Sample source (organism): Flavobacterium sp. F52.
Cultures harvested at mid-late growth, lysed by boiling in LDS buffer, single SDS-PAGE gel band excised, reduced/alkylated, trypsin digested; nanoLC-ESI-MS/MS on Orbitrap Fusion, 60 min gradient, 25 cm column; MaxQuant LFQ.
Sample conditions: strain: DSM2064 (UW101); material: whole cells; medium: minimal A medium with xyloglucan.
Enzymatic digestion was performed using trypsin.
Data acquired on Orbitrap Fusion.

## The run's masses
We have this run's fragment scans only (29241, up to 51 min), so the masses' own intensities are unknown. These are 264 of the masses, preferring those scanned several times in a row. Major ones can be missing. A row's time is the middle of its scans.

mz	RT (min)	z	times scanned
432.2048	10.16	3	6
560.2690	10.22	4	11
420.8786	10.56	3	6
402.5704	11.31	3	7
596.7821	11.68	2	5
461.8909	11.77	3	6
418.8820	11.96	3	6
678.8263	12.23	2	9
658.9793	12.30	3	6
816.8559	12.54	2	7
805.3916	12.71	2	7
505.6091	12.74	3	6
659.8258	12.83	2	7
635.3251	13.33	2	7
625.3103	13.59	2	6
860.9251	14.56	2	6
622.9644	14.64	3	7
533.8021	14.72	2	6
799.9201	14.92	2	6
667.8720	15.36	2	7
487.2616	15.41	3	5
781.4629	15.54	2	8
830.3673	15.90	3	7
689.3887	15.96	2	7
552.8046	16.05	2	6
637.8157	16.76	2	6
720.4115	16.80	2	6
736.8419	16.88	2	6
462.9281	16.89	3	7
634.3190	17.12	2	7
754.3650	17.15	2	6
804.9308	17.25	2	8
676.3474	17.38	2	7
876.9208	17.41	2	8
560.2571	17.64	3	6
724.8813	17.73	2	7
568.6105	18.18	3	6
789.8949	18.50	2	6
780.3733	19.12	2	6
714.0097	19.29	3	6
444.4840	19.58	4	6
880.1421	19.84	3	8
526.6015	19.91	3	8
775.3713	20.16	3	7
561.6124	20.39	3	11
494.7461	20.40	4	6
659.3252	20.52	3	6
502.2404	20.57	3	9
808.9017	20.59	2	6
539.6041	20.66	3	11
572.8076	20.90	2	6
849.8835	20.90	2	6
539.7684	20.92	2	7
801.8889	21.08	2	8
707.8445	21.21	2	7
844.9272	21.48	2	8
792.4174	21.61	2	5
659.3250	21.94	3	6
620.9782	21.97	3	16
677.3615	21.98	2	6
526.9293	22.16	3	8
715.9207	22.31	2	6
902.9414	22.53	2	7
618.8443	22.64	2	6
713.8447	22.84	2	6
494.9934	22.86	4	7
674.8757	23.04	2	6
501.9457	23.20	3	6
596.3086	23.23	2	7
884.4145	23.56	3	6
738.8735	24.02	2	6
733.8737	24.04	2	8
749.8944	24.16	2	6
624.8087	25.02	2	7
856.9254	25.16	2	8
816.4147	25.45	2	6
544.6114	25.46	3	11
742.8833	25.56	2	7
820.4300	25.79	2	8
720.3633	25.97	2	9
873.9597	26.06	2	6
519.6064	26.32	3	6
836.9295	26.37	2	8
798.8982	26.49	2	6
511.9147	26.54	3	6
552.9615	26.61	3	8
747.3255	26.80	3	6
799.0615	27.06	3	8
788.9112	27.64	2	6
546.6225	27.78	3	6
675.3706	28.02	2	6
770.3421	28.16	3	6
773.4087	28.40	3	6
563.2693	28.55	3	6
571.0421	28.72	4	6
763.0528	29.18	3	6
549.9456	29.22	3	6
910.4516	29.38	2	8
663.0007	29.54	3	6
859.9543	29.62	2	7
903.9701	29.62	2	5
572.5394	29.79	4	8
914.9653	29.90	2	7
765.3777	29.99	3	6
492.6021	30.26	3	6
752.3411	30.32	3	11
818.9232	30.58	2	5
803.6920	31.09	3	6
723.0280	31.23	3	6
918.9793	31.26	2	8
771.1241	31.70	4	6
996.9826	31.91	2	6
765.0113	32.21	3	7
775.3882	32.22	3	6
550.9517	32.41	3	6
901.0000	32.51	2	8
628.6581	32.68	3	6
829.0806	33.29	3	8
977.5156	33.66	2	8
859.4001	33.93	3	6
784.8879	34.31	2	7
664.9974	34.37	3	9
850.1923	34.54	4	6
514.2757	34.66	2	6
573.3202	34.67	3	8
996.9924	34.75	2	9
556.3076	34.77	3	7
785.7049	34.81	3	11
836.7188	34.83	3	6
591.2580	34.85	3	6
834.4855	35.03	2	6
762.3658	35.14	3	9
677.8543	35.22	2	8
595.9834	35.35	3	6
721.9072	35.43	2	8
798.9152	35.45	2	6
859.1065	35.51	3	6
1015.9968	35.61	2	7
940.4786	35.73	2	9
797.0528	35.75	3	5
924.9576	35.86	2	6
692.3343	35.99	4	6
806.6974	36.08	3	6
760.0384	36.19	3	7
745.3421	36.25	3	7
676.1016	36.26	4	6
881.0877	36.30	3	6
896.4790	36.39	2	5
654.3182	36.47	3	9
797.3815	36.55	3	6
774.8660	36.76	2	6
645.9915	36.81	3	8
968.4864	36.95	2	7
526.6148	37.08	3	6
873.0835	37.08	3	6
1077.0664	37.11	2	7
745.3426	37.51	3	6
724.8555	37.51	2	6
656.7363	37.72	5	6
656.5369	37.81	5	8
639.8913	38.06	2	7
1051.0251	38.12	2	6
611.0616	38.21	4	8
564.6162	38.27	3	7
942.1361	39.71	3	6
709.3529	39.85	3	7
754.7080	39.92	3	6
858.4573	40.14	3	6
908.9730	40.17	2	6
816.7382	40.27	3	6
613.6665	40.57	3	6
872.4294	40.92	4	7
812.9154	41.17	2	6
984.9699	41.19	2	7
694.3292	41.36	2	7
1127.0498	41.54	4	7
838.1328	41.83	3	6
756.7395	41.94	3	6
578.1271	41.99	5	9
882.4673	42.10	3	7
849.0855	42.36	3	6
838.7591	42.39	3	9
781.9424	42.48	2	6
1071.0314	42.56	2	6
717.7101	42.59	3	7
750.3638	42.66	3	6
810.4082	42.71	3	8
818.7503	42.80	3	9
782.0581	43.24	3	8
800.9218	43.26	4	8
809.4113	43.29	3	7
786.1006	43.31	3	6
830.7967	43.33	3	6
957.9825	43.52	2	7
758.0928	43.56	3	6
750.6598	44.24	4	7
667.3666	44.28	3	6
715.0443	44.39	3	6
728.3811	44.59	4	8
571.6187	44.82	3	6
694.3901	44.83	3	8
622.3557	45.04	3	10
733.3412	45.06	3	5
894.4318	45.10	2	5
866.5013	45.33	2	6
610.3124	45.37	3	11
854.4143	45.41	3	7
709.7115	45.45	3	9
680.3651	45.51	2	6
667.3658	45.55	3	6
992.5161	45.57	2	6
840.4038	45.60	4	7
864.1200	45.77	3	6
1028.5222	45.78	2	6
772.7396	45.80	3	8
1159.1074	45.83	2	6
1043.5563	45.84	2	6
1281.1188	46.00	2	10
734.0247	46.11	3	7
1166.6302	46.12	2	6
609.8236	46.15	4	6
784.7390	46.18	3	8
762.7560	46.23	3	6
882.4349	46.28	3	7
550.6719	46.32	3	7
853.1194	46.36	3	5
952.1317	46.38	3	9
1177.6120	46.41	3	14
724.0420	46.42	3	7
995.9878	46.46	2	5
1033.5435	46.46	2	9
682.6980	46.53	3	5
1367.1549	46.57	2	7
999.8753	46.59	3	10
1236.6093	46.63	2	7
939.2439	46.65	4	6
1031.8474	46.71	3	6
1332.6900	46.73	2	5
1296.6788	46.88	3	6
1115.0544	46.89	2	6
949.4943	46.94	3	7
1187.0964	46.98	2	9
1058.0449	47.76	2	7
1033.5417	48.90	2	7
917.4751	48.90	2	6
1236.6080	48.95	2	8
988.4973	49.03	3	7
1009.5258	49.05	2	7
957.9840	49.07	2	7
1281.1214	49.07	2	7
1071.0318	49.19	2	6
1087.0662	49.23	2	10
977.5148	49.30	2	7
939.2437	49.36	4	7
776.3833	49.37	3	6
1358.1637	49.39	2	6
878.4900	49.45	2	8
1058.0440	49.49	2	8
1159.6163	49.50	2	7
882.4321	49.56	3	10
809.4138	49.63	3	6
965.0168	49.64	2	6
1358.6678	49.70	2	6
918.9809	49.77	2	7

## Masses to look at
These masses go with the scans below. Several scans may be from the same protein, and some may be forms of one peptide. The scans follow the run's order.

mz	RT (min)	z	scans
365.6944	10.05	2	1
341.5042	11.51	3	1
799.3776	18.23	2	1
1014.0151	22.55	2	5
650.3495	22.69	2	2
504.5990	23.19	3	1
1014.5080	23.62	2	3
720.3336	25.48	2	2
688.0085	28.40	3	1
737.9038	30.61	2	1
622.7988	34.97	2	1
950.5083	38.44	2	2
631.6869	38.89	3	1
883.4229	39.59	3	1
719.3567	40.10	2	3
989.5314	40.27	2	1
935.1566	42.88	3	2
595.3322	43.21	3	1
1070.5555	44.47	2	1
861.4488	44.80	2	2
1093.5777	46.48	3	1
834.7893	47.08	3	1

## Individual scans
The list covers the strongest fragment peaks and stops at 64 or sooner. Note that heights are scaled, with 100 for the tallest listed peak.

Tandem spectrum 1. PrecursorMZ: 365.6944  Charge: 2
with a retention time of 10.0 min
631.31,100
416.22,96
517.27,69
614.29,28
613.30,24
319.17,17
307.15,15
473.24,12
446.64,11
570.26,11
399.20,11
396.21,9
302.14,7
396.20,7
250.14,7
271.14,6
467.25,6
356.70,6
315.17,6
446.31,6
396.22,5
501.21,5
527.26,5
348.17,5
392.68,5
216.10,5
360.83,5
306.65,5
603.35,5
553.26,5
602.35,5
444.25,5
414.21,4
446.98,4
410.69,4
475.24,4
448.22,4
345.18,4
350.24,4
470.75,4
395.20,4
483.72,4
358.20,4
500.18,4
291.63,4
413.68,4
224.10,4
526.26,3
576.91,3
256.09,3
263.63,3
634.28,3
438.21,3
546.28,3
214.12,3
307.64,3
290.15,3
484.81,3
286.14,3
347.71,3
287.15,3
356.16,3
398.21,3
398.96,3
Proposed peptide: VNTPSGR (0.99)
What each peak is:
- 214.12: b2
- 216.10: internal NT
- 250.14: y5-H2O^2
- 286.14: internal TPS
- 302.14: y3-NH3
- 307.15: y6-H2O^2
- 307.64: y6-NH3^2
- 315.17: b3
- 319.17: y3
- 395.20: b4-NH3
- 399.20: y4-NH3
- 416.22: y4
- 517.27: y5
- 613.30: y6-H2O
- 614.29: y6-NH3
- 631.31: y6

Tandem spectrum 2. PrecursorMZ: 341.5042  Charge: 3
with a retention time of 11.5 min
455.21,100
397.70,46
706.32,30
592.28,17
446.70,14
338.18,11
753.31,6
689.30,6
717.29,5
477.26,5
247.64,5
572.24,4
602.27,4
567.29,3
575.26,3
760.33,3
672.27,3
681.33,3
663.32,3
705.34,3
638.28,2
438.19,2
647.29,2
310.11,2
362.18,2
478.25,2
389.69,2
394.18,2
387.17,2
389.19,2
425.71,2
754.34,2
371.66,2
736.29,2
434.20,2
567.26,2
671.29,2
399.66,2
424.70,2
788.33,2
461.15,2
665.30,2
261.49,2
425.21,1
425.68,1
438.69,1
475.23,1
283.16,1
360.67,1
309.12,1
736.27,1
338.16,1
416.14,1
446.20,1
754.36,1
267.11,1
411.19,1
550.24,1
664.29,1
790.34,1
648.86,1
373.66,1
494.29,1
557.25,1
Proposed peptide: IDANDRYR (0.99)
What each peak is:
- 247.64: y3^2
- 338.18: y2
- 362.18: y5^2
- 389.19: y6-NH3^2
- 397.70: y6^2
- 416.14: internal DAND
- 424.70: b7^2
- 446.20: y7-H2O^2
- 446.70: y7-NH3^2
- 455.21: y7^2
- 477.26: y3-NH3
- 494.29: y3
- 592.28: y4-NH3
- 705.34: y5-H2O
- 706.32: y5-NH3

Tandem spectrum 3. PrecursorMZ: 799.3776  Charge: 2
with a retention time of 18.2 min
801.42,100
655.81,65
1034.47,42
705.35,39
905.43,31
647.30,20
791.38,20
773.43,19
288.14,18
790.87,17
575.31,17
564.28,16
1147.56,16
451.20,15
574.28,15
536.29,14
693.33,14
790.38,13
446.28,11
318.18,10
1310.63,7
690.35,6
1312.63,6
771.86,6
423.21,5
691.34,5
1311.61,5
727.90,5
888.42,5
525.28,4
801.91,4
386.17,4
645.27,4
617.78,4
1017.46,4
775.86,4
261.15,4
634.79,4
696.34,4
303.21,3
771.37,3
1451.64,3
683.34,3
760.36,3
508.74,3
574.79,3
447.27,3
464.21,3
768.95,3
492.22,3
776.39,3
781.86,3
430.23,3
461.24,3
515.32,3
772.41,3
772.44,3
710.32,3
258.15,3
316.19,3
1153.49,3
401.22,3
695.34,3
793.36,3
Proposed peptide: GMVYLENTDEKGNK (0.99)
What each peak is:
- 261.15: y2
- 288.14: b3
- 318.18: y3
- 423.21: a4
- 446.28: y4
- 451.20: b4
- 508.74: y9-H2O^2
- 536.29: a5
- 564.28: b5
- 574.28: y10^2
- 575.31: y5
- 647.30: y11-NH3^2
- 655.81: y11^2
- 690.35: y6
- 693.33: b6
- 696.34: y12-H2O^2
- 705.35: y12^2
- 790.38: p-H2O^2
- 790.87: p-NH3^2
- 791.38: y7
- 888.42: y8-NH3
- 905.43: y8
- 1017.46: y9-NH3
- 1034.47: y9
- 1147.56: y10
- 1310.63: y11
- 1451.64: b13

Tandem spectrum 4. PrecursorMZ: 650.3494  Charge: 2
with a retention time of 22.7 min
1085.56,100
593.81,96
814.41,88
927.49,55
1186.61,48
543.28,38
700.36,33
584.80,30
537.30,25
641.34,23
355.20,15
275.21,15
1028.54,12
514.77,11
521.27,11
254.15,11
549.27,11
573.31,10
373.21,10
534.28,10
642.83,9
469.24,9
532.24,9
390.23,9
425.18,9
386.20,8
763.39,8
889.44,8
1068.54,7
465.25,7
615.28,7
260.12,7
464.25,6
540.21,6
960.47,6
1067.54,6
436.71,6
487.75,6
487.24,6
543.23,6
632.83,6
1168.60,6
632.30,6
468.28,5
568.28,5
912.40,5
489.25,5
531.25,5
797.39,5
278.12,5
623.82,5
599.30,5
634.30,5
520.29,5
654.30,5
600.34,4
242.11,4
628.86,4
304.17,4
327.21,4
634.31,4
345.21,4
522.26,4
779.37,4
Proposed peptide: ITGTLNYFDKK (0.50) or ITGTINYFDKK (0.50)
What each peak is (best match):
- 242.11: internal TGT-H2O
- 254.15: b3-H2O
- 260.12: internal TGT
- 275.21: y2
- 345.21: a4
- 355.20: b4-H2O
- 373.21: b4
- 386.20: internal GTLN
- 390.23: y3
- 425.18: internal NYF
- 464.25: y7^2
- 468.28: b5-H2O
- 514.77: y8^2
- 534.28: y9-H2O^2
- 537.30: y4
- 540.21: internal NYFD
- 543.28: y9^2
- 568.28: b10-H2O^2
- 584.80: y10-H2O^2
- 593.81: y10^2
- 600.34: b6
- 641.34: p-H2O^2
- 700.36: y5
- 763.39: b7
- 797.39: y6-NH3
- 814.41: y6
- 927.49: y7
- 1028.54: y8
- 1067.54: y9-H2O
- 1068.54: y9-NH3
- 1085.56: y9
- 1168.60: y10-H2O
- 1186.61: y10

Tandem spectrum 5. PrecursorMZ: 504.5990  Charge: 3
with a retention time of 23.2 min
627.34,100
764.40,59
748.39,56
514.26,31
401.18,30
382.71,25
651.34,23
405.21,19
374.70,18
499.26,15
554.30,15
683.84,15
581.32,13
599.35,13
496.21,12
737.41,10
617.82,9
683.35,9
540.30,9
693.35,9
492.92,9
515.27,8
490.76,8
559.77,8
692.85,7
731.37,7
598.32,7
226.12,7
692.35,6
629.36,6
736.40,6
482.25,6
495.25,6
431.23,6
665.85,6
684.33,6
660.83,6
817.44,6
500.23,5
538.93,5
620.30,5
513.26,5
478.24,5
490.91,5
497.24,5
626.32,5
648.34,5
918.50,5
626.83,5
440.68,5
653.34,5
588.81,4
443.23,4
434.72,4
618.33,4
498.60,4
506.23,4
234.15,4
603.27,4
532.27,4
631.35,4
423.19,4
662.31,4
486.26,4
Proposed peptide: REDLIHPFVSGNK (0.90)
What each peak is:
- 374.70: y7^2
- 382.71: b6^2
- 401.18: b3
- 405.21: y4
- 431.23: b7^2
- 443.23: y8^2
- 486.26: y5-H2O
- 490.76: y9-H2O^2
- 497.24: b4-NH3
- 498.60: p-H2O^3
- 514.26: b4
- 554.30: b9^2
- 588.81: b10-H2O^2
- 599.35: a5
- 617.82: b11-NH3^2
- 627.34: b5
- 651.34: y6
- 683.35: b12^2
- 731.37: y7-NH3
- 736.40: a6
- 748.39: y7
- 764.40: b6

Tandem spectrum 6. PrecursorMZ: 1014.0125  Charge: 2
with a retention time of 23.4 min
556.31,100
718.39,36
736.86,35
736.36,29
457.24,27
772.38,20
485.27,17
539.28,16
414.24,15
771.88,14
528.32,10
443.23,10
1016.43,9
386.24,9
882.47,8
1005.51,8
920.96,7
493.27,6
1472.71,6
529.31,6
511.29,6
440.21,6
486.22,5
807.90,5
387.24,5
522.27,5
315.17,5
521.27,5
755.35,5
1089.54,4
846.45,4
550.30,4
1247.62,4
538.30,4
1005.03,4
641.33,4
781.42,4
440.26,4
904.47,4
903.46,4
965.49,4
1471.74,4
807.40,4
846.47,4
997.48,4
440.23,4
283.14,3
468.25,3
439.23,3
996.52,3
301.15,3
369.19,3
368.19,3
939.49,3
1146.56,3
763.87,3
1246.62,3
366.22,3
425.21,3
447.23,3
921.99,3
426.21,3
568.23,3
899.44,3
Proposed peptide: VSNIAAPQTGGQGQPAGGAFAK (0.99)
What each peak is:
- 283.14: b3-H2O
- 301.15: b3
- 368.19: internal AAPQ
- 386.24: a4
- 414.24: b4
- 468.25: b5-NH3
- 485.27: b5
- 493.27: y5
- 528.32: a6
- 538.30: b6-H2O
- 539.28: b6-NH3
- 550.30: y6
- 556.31: b6
- 718.39: y8
- 736.36: y16^2
- 736.86: y16^2+i
- 771.88: y17^2
- 772.38: y17^2+i
- 781.42: b8
- 807.40: y18^2
- 807.90: y18^2+i
- 846.45: y9
- 882.47: b9
- 903.46: y10
- 920.96: y20^2
- 939.49: b10
- 996.52: b11
- 1005.03: p-H2O^2
- 1005.51: p-NH3^2
- 1246.62: y14
- 1247.62: y14+i
- 1471.74: y16

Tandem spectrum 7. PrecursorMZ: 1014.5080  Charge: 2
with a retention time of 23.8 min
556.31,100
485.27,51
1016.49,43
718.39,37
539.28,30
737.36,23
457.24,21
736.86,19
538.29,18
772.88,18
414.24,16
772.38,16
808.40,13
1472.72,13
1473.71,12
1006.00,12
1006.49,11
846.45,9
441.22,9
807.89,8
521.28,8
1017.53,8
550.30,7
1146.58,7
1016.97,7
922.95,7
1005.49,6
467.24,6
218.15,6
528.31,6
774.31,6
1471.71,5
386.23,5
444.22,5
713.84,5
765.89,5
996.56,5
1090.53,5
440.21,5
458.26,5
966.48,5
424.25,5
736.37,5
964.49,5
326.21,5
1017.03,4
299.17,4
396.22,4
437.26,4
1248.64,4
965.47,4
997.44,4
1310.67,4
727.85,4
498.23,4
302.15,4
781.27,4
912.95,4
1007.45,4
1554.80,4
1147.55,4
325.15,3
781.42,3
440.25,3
Against scan 6, this peptide measures about 0.99 Da heavier. Shared peaks include scan 6's b4, b5, b6, b8, y6, y8 and y9. Shifted by that mass, divided by the ion's charge: scan 6's y16 to 1472.72, y16^2 to 736.86, y17^2 to 772.38, y18^2 to 807.89.
Proposed peptide: VSNIAAPQTGGQ(deam)GQPAGGAFAK (0.70) or VSNIAAPQ(deam)TGGQGQPAGGAFAK (0.10) or VSNIAAPQTGGQGQ(deam)PAGGAFAK (0.05) or other (0.15)
What each peak is (best match):
- 218.15: y2
- 396.22: b4-H2O
- 414.24: b4
- 485.27: b5
- 528.31: a6
- 538.29: b6-H2O
- 539.28: b6-NH3
- 550.30: y6
- 556.31: b6
- 718.39: y8
- 727.85: y16-H2O^2
- 736.86: y16^2
- 737.36: y16^2+i
- 772.38: y17^2
- 772.88: y17^2+i
- 781.42: b8
- 807.89: y18^2
- 846.45: y9
- 912.95: y20-NH3^2
- 1005.49: p-H2O^2
- 1006.00: p-NH3^2
- 1472.72: y16

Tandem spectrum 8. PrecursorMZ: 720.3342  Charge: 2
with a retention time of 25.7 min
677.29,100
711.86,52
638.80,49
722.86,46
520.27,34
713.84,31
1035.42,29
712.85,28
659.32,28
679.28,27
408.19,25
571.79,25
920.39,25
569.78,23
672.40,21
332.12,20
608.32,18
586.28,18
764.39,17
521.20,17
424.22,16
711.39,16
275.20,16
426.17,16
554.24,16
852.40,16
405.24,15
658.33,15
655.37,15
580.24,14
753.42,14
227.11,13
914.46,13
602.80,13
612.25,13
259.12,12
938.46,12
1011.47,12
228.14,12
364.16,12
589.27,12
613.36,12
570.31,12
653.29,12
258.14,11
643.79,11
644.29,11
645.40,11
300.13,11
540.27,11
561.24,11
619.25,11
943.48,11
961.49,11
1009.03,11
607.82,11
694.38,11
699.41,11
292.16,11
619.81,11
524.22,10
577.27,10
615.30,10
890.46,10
Proposed peptide: YKLDGWPGDTC(cam)K (0.99)
What each peak is:
- 292.16: b2
- 405.24: b3
- 408.19: y3
- 520.27: b4
- 580.24: y5
- 638.80: y11^2
- 677.29: y6
- 920.39: y8
- 1035.42: y9

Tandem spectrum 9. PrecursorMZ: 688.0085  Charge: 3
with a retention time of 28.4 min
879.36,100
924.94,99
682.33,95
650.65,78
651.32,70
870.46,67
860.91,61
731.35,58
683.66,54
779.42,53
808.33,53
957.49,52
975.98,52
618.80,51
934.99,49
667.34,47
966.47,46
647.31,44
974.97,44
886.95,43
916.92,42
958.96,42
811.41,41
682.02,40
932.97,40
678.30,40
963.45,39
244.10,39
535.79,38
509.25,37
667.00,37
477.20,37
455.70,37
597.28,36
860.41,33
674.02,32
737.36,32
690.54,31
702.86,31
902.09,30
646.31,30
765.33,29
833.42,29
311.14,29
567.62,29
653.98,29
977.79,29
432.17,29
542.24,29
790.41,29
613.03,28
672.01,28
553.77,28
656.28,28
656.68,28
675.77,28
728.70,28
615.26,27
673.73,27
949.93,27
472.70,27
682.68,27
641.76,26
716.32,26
Proposed peptide: LTEEKIDQIIADC(cam)RDDK (0.90)
What each peak is:
- 432.17: internal DC(cam)R
- 535.79: b9^2
- 682.33: p-NH3^3
- 731.35: y12^2
- 808.33: y6
- 811.41: b7-H2O
- 879.36: y7
- 949.93: b16-NH3^2
- 957.49: b8
- 966.47: y16-NH3^2
- 974.97: y16^2

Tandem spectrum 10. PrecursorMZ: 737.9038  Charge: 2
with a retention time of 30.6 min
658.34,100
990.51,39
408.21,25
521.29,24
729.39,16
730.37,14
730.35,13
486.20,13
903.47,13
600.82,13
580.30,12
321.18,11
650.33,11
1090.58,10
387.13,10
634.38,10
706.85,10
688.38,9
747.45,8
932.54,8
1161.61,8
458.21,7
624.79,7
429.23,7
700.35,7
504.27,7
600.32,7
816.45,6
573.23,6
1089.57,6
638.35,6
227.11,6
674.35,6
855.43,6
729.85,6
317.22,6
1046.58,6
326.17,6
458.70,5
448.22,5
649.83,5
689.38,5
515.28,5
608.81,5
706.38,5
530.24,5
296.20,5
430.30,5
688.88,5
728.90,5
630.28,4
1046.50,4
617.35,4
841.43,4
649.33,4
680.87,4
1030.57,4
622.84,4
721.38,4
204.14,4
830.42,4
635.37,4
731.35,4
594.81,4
Proposed peptide: VTLDNGQLLISSSK (0.99)
What each peak is:
- 296.20: b3-H2O
- 321.18: y3
- 408.21: y4
- 429.23: b4
- 504.27: y5-NH3
- 515.28: y10-NH3^2
- 521.29: y5
- 617.35: y6-NH3
- 634.38: y6
- 728.90: p-H2O^2
- 729.39: p-NH3^2
- 747.45: y7
- 841.43: b8
- 932.54: y9
- 1046.58: y10
- 1161.61: y11

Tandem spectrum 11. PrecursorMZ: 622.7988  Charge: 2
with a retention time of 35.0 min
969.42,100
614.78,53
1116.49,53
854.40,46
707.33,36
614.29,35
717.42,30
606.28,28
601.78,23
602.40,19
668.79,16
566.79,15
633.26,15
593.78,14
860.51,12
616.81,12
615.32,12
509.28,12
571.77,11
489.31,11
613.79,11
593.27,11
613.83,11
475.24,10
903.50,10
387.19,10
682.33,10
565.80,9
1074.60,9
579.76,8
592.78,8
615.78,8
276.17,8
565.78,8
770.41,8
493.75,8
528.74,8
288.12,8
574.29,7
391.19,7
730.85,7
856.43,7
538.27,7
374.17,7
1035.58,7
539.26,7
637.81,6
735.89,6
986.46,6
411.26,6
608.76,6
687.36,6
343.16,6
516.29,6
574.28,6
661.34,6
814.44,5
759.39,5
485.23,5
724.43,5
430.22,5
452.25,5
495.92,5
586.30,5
Proposed peptide: KFDFTMNWR (0.99)
What each peak is:
- 276.17: b2
- 374.17: b3-NH3
- 391.19: b3
- 475.24: y3
- 538.27: b4
- 606.28: y4
- 613.79: p-H2O^2
- 614.29: p-NH3^2
- 614.78: p-NH3^2+i
- 707.33: y5
- 854.40: y6
- 969.42: y7
- 1116.49: y8

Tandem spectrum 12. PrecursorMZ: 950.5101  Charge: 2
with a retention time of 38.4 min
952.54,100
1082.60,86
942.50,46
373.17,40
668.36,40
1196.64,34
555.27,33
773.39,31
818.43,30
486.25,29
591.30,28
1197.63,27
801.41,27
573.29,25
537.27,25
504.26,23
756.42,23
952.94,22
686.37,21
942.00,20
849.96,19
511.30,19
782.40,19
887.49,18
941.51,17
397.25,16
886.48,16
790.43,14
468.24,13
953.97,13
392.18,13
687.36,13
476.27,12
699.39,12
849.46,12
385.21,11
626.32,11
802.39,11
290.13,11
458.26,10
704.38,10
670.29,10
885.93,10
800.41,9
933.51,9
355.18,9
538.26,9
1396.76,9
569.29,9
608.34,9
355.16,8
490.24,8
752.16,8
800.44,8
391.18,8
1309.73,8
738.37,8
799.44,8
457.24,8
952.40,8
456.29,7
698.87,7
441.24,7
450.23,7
Proposed peptide: TTTSISLNPVLFDNHLK (0.99)
What each peak is:
- 290.13: internal TTS
- 373.17: b4-H2O
- 391.18: b4
- 397.25: y3
- 476.27: a5
- 486.25: b5-H2O
- 504.26: b5
- 511.30: y4
- 573.29: b6-H2O
- 591.30: b6
- 626.32: y5
- 686.37: b7-H2O
- 698.87: y12^2
- 704.38: b7
- 773.39: y6
- 790.43: y14-NH3^2
- 800.41: b8-H2O
- 801.41: b8-NH3
- 818.43: b8
- 849.46: y15^2
- 849.96: y15^2+i
- 886.48: y7
- 941.51: p-H2O^2
- 942.00: p-NH3^2
- 1082.60: y9
- 1196.64: y10
- 1309.73: y11
- 1396.76: y12

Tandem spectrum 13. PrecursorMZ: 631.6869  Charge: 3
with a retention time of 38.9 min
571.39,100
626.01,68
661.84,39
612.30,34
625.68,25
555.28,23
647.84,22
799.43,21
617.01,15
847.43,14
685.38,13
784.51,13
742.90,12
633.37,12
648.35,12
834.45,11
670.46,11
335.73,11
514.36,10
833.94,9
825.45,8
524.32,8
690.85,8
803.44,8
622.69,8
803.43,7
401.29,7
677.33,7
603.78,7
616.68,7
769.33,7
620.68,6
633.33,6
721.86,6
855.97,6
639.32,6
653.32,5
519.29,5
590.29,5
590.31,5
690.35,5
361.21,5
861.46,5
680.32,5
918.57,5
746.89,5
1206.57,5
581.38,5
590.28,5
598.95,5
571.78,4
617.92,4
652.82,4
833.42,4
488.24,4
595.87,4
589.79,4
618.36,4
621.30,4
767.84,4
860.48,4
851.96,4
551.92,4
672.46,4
Proposed peptide: ILLIHTGGLQGIDGMNIK (0.60) or other (0.40)
What each peak is:
- 488.24: y9^2
- 625.68: p-H2O^3
- 626.01: p-NH3^3
- 677.33: y6
- 833.94: y16^2
- 834.45: y16^2+i
- 847.43: y8
- 918.57: b9

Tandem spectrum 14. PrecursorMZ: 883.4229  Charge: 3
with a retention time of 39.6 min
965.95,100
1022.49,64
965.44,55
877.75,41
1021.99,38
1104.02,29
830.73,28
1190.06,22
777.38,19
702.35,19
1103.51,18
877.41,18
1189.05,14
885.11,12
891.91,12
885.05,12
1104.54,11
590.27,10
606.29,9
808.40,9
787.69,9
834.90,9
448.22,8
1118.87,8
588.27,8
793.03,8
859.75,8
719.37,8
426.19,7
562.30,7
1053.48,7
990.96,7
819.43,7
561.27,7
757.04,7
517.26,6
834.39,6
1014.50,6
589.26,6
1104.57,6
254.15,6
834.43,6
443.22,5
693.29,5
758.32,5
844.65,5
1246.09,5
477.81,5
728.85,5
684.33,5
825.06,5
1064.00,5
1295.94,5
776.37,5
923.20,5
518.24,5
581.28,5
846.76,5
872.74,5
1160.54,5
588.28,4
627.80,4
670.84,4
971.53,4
Proposed peptide: ASLGNYIFDNVNSNMGYSDAALRR (0.90)
What each peak is:
- 254.15: b3-H2O
- 426.19: b5-NH3
- 443.22: b5
- 448.22: internal LGNY
- 561.27: y10-H2O^2
- 588.28: b6-H2O
- 589.26: b6-NH3
- 606.29: b6
- 702.35: b7-NH3
- 719.37: b7
- 777.38: y14^2
- 830.73: y22^3
- 834.39: y15^2
- 834.90: y15^2+i
- 877.41: p-H2O^3
- 877.75: p-NH3^3
- 891.91: y16^2
- 965.44: y17^2
- 965.95: y17^2+i
- 1021.99: y18^2
- 1022.49: y18^2+i
- 1103.51: y19^2
- 1104.02: y19^2+i
- 1160.54: y20^2
- 1189.05: y21^2

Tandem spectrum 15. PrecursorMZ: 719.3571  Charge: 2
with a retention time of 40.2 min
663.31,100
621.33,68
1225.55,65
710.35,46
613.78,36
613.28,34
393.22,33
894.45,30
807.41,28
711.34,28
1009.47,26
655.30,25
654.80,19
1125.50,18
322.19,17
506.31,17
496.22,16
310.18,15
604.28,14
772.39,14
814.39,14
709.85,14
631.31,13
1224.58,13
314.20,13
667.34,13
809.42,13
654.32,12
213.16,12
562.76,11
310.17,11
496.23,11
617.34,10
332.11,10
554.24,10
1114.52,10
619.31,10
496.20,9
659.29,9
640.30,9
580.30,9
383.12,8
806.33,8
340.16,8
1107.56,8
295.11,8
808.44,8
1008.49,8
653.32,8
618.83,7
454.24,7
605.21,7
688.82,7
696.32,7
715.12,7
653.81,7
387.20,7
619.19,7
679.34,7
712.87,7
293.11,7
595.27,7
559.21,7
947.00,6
Proposed peptide: IVTDDSWDIAFR (0.90)
What each peak is:
- 213.16: b2
- 314.20: b3
- 322.19: y2
- 332.11: internal TDD
- 393.22: y3
- 496.23: y8-H2O^2
- 506.31: y4
- 554.24: y9-NH3^2
- 604.28: y10-H2O^2
- 613.28: y10^2
- 613.78: y10^2+i
- 621.33: y5
- 653.81: y11-H2O^2
- 710.35: p-H2O^2
- 807.41: y6
- 894.45: y7
- 1009.47: y8
- 1225.55: y10

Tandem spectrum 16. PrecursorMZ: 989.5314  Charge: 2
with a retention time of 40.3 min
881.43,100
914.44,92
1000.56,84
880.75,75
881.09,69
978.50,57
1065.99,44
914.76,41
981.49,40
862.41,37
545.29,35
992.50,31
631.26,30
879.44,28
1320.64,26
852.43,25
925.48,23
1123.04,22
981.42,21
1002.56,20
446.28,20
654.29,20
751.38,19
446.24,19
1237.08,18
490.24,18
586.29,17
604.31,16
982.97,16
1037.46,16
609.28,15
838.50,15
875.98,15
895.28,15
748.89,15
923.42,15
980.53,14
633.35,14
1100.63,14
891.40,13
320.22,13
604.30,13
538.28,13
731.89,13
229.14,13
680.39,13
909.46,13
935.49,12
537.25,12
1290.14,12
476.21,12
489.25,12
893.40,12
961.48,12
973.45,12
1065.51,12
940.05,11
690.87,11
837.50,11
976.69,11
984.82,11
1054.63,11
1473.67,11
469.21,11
Proposed peptide: KFAAGEFQVPC(cam)ALIIGTR (0.90)
What each peak is:
- 446.28: y4
- 538.28: b10^2
- 586.29: b6-H2O
- 604.31: b6
- 609.28: b11-H2O^2
- 751.38: b7
- 862.41: b8-NH3
- 879.44: b8
- 925.48: y17^2
- 961.48: b9-NH3
- 978.50: b9
- 980.53: p-H2O^2
- 1000.56: y9

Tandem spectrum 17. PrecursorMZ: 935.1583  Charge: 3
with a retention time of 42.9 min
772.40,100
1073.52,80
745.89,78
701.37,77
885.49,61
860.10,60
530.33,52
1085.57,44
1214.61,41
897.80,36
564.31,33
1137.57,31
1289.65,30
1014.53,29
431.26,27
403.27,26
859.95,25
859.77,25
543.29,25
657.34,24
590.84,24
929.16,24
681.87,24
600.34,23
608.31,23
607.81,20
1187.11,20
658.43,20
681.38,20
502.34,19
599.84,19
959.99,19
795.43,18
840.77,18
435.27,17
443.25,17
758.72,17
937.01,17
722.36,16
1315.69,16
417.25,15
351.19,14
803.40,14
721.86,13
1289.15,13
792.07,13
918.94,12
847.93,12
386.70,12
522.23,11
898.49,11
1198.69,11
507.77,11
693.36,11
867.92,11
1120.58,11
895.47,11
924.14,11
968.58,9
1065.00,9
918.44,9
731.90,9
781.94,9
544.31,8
Proposed peptide: LLGFVKPNVTEYEVEAELAHEFIR (0.99)
What each peak is:
- 351.19: y5^2
- 386.70: y6^2
- 403.27: a4
- 417.25: internal LGFV
- 431.26: b4
- 435.27: y3
- 443.25: y7^2
- 507.77: y8^2
- 530.33: b5
- 543.29: y9^2
- 564.31: y4
- 590.84: b11-H2O^2
- 599.84: b11^2
- 600.34: b11^2+i
- 607.81: y10^2
- 608.31: y10^2+i
- 657.34: y11^2
- 658.43: b6
- 681.38: b12^2
- 701.37: y5
- 721.86: y12^2
- 722.36: y12^2+i
- 745.89: b13^2
- 772.40: y6
- 795.43: b14^2
- 803.40: y13^2
- 859.77: y22^3
- 859.95: b15^2
- 860.10: y22^3+i
- 867.92: y14^2
- 885.49: y7
- 895.47: b16^2
- 918.44: y15^2
- 929.16: p-H2O^3
- 959.99: b17^2
- 968.58: b9
- 1014.53: y8
- 1065.00: y18-NH3^2
- 1073.52: y18^2
- 1085.57: y9
- 1120.58: b20^2
- 1137.57: y19^2
- 1187.11: y20^2
- 1198.69: b11
- 1214.61: y10
- 1289.15: y22^2
- 1289.65: y22^2+i

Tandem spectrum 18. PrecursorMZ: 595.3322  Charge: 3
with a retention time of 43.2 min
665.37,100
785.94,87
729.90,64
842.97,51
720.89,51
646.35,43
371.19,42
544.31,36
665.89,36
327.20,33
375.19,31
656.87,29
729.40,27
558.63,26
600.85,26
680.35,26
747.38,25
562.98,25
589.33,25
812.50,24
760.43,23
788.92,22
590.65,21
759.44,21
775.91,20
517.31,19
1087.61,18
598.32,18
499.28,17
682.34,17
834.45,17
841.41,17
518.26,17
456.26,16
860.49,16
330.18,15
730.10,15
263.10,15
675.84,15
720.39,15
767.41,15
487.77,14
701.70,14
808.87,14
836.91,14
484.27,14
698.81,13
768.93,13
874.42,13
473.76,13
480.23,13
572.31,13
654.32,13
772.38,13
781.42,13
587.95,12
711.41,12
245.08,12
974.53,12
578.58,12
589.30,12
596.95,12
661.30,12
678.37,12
Proposed peptide: VNLQEILNTLEVDRK (0.99)
What each peak is:
- 327.20: b3
- 371.19: internal LQE
- 484.27: internal LQEI
- 487.77: y8^2
- 517.31: y4
- 544.31: y9^2
- 589.33: p-H2O^3
- 600.85: y10^2
- 646.35: y5
- 665.37: y11^2
- 680.35: b6-NH3
- 720.39: y12-H2O^2
- 720.89: y12-NH3^2
- 729.40: y12^2
- 759.44: y6
- 785.94: y13^2
- 834.45: y14-NH3^2
- 842.97: y14^2
- 860.49: y7
- 974.53: y8
- 1087.61: y9

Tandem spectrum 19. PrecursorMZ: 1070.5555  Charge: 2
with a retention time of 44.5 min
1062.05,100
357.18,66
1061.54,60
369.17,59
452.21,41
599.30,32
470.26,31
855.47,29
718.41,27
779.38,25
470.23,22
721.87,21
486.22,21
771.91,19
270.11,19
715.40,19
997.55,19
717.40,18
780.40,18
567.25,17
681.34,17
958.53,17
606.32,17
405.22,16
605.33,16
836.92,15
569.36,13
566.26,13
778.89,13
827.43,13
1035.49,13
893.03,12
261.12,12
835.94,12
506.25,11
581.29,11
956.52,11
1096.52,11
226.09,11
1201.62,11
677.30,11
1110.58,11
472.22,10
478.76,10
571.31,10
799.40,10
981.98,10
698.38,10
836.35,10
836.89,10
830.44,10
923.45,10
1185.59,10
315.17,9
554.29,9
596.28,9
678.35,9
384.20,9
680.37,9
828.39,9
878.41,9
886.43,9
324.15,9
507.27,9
Proposed peptide: ENLIEVQNMITHLVTETR (0.99)
What each peak is:
- 357.18: b3
- 405.22: y3
- 470.26: b4
- 506.25: y4
- 571.31: a5
- 581.29: b5-H2O
- 599.30: b5
- 605.33: y5
- 680.37: b6-H2O
- 681.34: b6-NH3
- 698.38: b6
- 718.41: y6
- 721.87: y12^2
- 827.43: y14-NH3^2
- 835.94: y14^2
- 855.47: y7
- 923.45: b8-NH3
- 956.52: y8
- 1061.54: p-H2O^2
- 1062.05: p-NH3^2

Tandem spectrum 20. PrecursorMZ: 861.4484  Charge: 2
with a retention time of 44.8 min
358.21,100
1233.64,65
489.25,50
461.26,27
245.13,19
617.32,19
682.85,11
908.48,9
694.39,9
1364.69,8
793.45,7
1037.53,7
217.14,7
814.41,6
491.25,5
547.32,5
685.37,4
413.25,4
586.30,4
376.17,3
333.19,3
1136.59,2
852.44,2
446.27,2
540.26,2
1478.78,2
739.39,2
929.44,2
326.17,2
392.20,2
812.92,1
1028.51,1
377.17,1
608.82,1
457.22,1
Proposed peptide: no reliable match

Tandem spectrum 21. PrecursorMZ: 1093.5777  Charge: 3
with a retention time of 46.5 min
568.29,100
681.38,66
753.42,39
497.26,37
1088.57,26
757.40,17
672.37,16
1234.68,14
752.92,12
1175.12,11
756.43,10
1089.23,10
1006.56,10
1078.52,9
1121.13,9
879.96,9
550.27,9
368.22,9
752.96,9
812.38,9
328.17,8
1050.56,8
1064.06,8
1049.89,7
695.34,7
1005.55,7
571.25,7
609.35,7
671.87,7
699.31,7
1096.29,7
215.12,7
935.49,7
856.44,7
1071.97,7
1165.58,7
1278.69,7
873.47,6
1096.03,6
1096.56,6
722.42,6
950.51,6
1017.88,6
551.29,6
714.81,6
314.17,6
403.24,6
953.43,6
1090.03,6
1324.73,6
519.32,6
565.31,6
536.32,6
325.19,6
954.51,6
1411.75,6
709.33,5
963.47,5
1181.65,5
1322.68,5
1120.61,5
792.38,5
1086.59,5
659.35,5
Proposed peptide: MPVENQIINSGLILALDDIRDPGNLGTIMR (0.90)
What each peak is:
- 328.17: b3
- 571.25: b5
- 671.87: y12^2
- 672.37: y6-H2O
- 699.31: b6
- 812.38: b7
- 935.49: y17^2
- 1049.89: y29^3
- 1120.61: y21^2
- 1165.58: b11-H2O
- 1324.73: y12-H2O
- 1411.75: y26^2

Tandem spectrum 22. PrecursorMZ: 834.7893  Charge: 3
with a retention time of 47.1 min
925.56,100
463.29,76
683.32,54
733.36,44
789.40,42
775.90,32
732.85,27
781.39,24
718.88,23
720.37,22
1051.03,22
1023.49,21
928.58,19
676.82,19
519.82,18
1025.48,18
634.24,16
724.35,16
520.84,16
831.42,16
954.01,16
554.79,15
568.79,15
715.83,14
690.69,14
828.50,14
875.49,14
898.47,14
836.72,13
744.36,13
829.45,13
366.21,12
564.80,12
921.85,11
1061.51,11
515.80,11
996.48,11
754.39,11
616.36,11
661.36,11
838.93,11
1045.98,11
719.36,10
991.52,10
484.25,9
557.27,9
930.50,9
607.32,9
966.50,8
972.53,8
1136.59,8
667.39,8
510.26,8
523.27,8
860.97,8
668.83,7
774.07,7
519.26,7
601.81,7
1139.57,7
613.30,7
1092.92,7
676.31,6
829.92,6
Proposed peptide: LEHFNLGPDLNDVIPVLQDILK (0.90)
What each peak is:
- 463.29: y8^2
- 519.82: y9^2
- 568.79: b10^2
- 616.36: y5
- 683.32: b12^2
- 724.35: b13-NH3^2
- 732.85: b13^2
- 733.36: b13^2+i
- 754.39: b6
- 789.40: b14^2
- 925.56: y8
- 1023.49: b9
- 1136.59: b10

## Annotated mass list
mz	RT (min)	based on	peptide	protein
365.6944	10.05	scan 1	VNTPSGR	-
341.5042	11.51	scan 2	IDANDRYR	Iron complex outermembrane recepter protein (A0ABY0L924)
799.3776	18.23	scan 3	GMVYLENTDEKGNK	-
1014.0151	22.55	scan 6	VSNIAAPQTGGQGQPAGGAFAK	HmuY protein (A0AAC9GIJ9)
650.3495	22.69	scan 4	ITGTLNYFDKK (I or L uncertain)	Iron complex outermembrane recepter protein (A0ABY0L924)
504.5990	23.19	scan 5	REDLIHPFVSGNK	1-aminocyclopropane-1-carboxylate deaminase (A0ABY0M494)
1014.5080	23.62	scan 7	VSNIAAPQTGGQ(deam)GQPAGGAFAK (site uncertain)	HmuY protein (A0AAC9GIJ9)
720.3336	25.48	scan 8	YKLDGWPGDTC(cam)K	-
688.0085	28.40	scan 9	LTEEKIDQIIADC(cam)RDDK	NADH-quinone oxidoreductase (A0A444W2B9)
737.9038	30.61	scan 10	VTLDNGQLLISSSK	-
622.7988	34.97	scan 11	KFDFTMNWR	Iron complex outermembrane recepter protein (A0ABY0L924)
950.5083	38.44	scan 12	TTTSISLNPVLFDNHLK	Iron complex outermembrane recepter protein (A0ABY0L924)
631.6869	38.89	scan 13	ILLIHTGGLQGIDGMNIK (uncertain)	1-aminocyclopropane-1-carboxylate deaminase (A0ABY0M494), if the peptide is right
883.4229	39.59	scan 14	ASLGNYIFDNVNSNMGYSDAALRR	Iron complex outermembrane recepter protein (A0ABY0L924)
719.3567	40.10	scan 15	IVTDDSWDIAFR	HmuY protein (A0AAC9GIJ9) (or a close relative)
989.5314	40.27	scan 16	KFAAGEFQVPC(cam)ALIIGTR	-
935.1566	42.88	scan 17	LLGFVKPNVTEYEVEAELAHEFIR	-
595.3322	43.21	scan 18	VNLQEILNTLEVDRK	-
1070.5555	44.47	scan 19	ENLIEVQNMITHLVTETR	-
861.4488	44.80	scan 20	no label	-
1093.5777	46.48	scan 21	MPVENQIINSGLILALDDIRDPGNLGTIMR	-
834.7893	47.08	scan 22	LEHFNLGPDLNDVIPVLQDILK	-

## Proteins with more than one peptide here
- Scans 2, 4, 11, 12 and 14: 5 peptides of Iron complex outermembrane recepter protein (SAMN02927916_0526, A0ABY0L924, Flavobacterium anhuiense). These scans cover residues 339-355, 693-703, 830-837 and 857-889 of its 993 residues.
- Scans 6, 7 and 15: 2 peptides of HmuY protein (BB050_02274, A0AAC9GIJ9, Flavobacterium anhuiense). These scans cover residues 37-58 and 66-77 of its 206 residues. 1 of the peptides could also come from a close relative.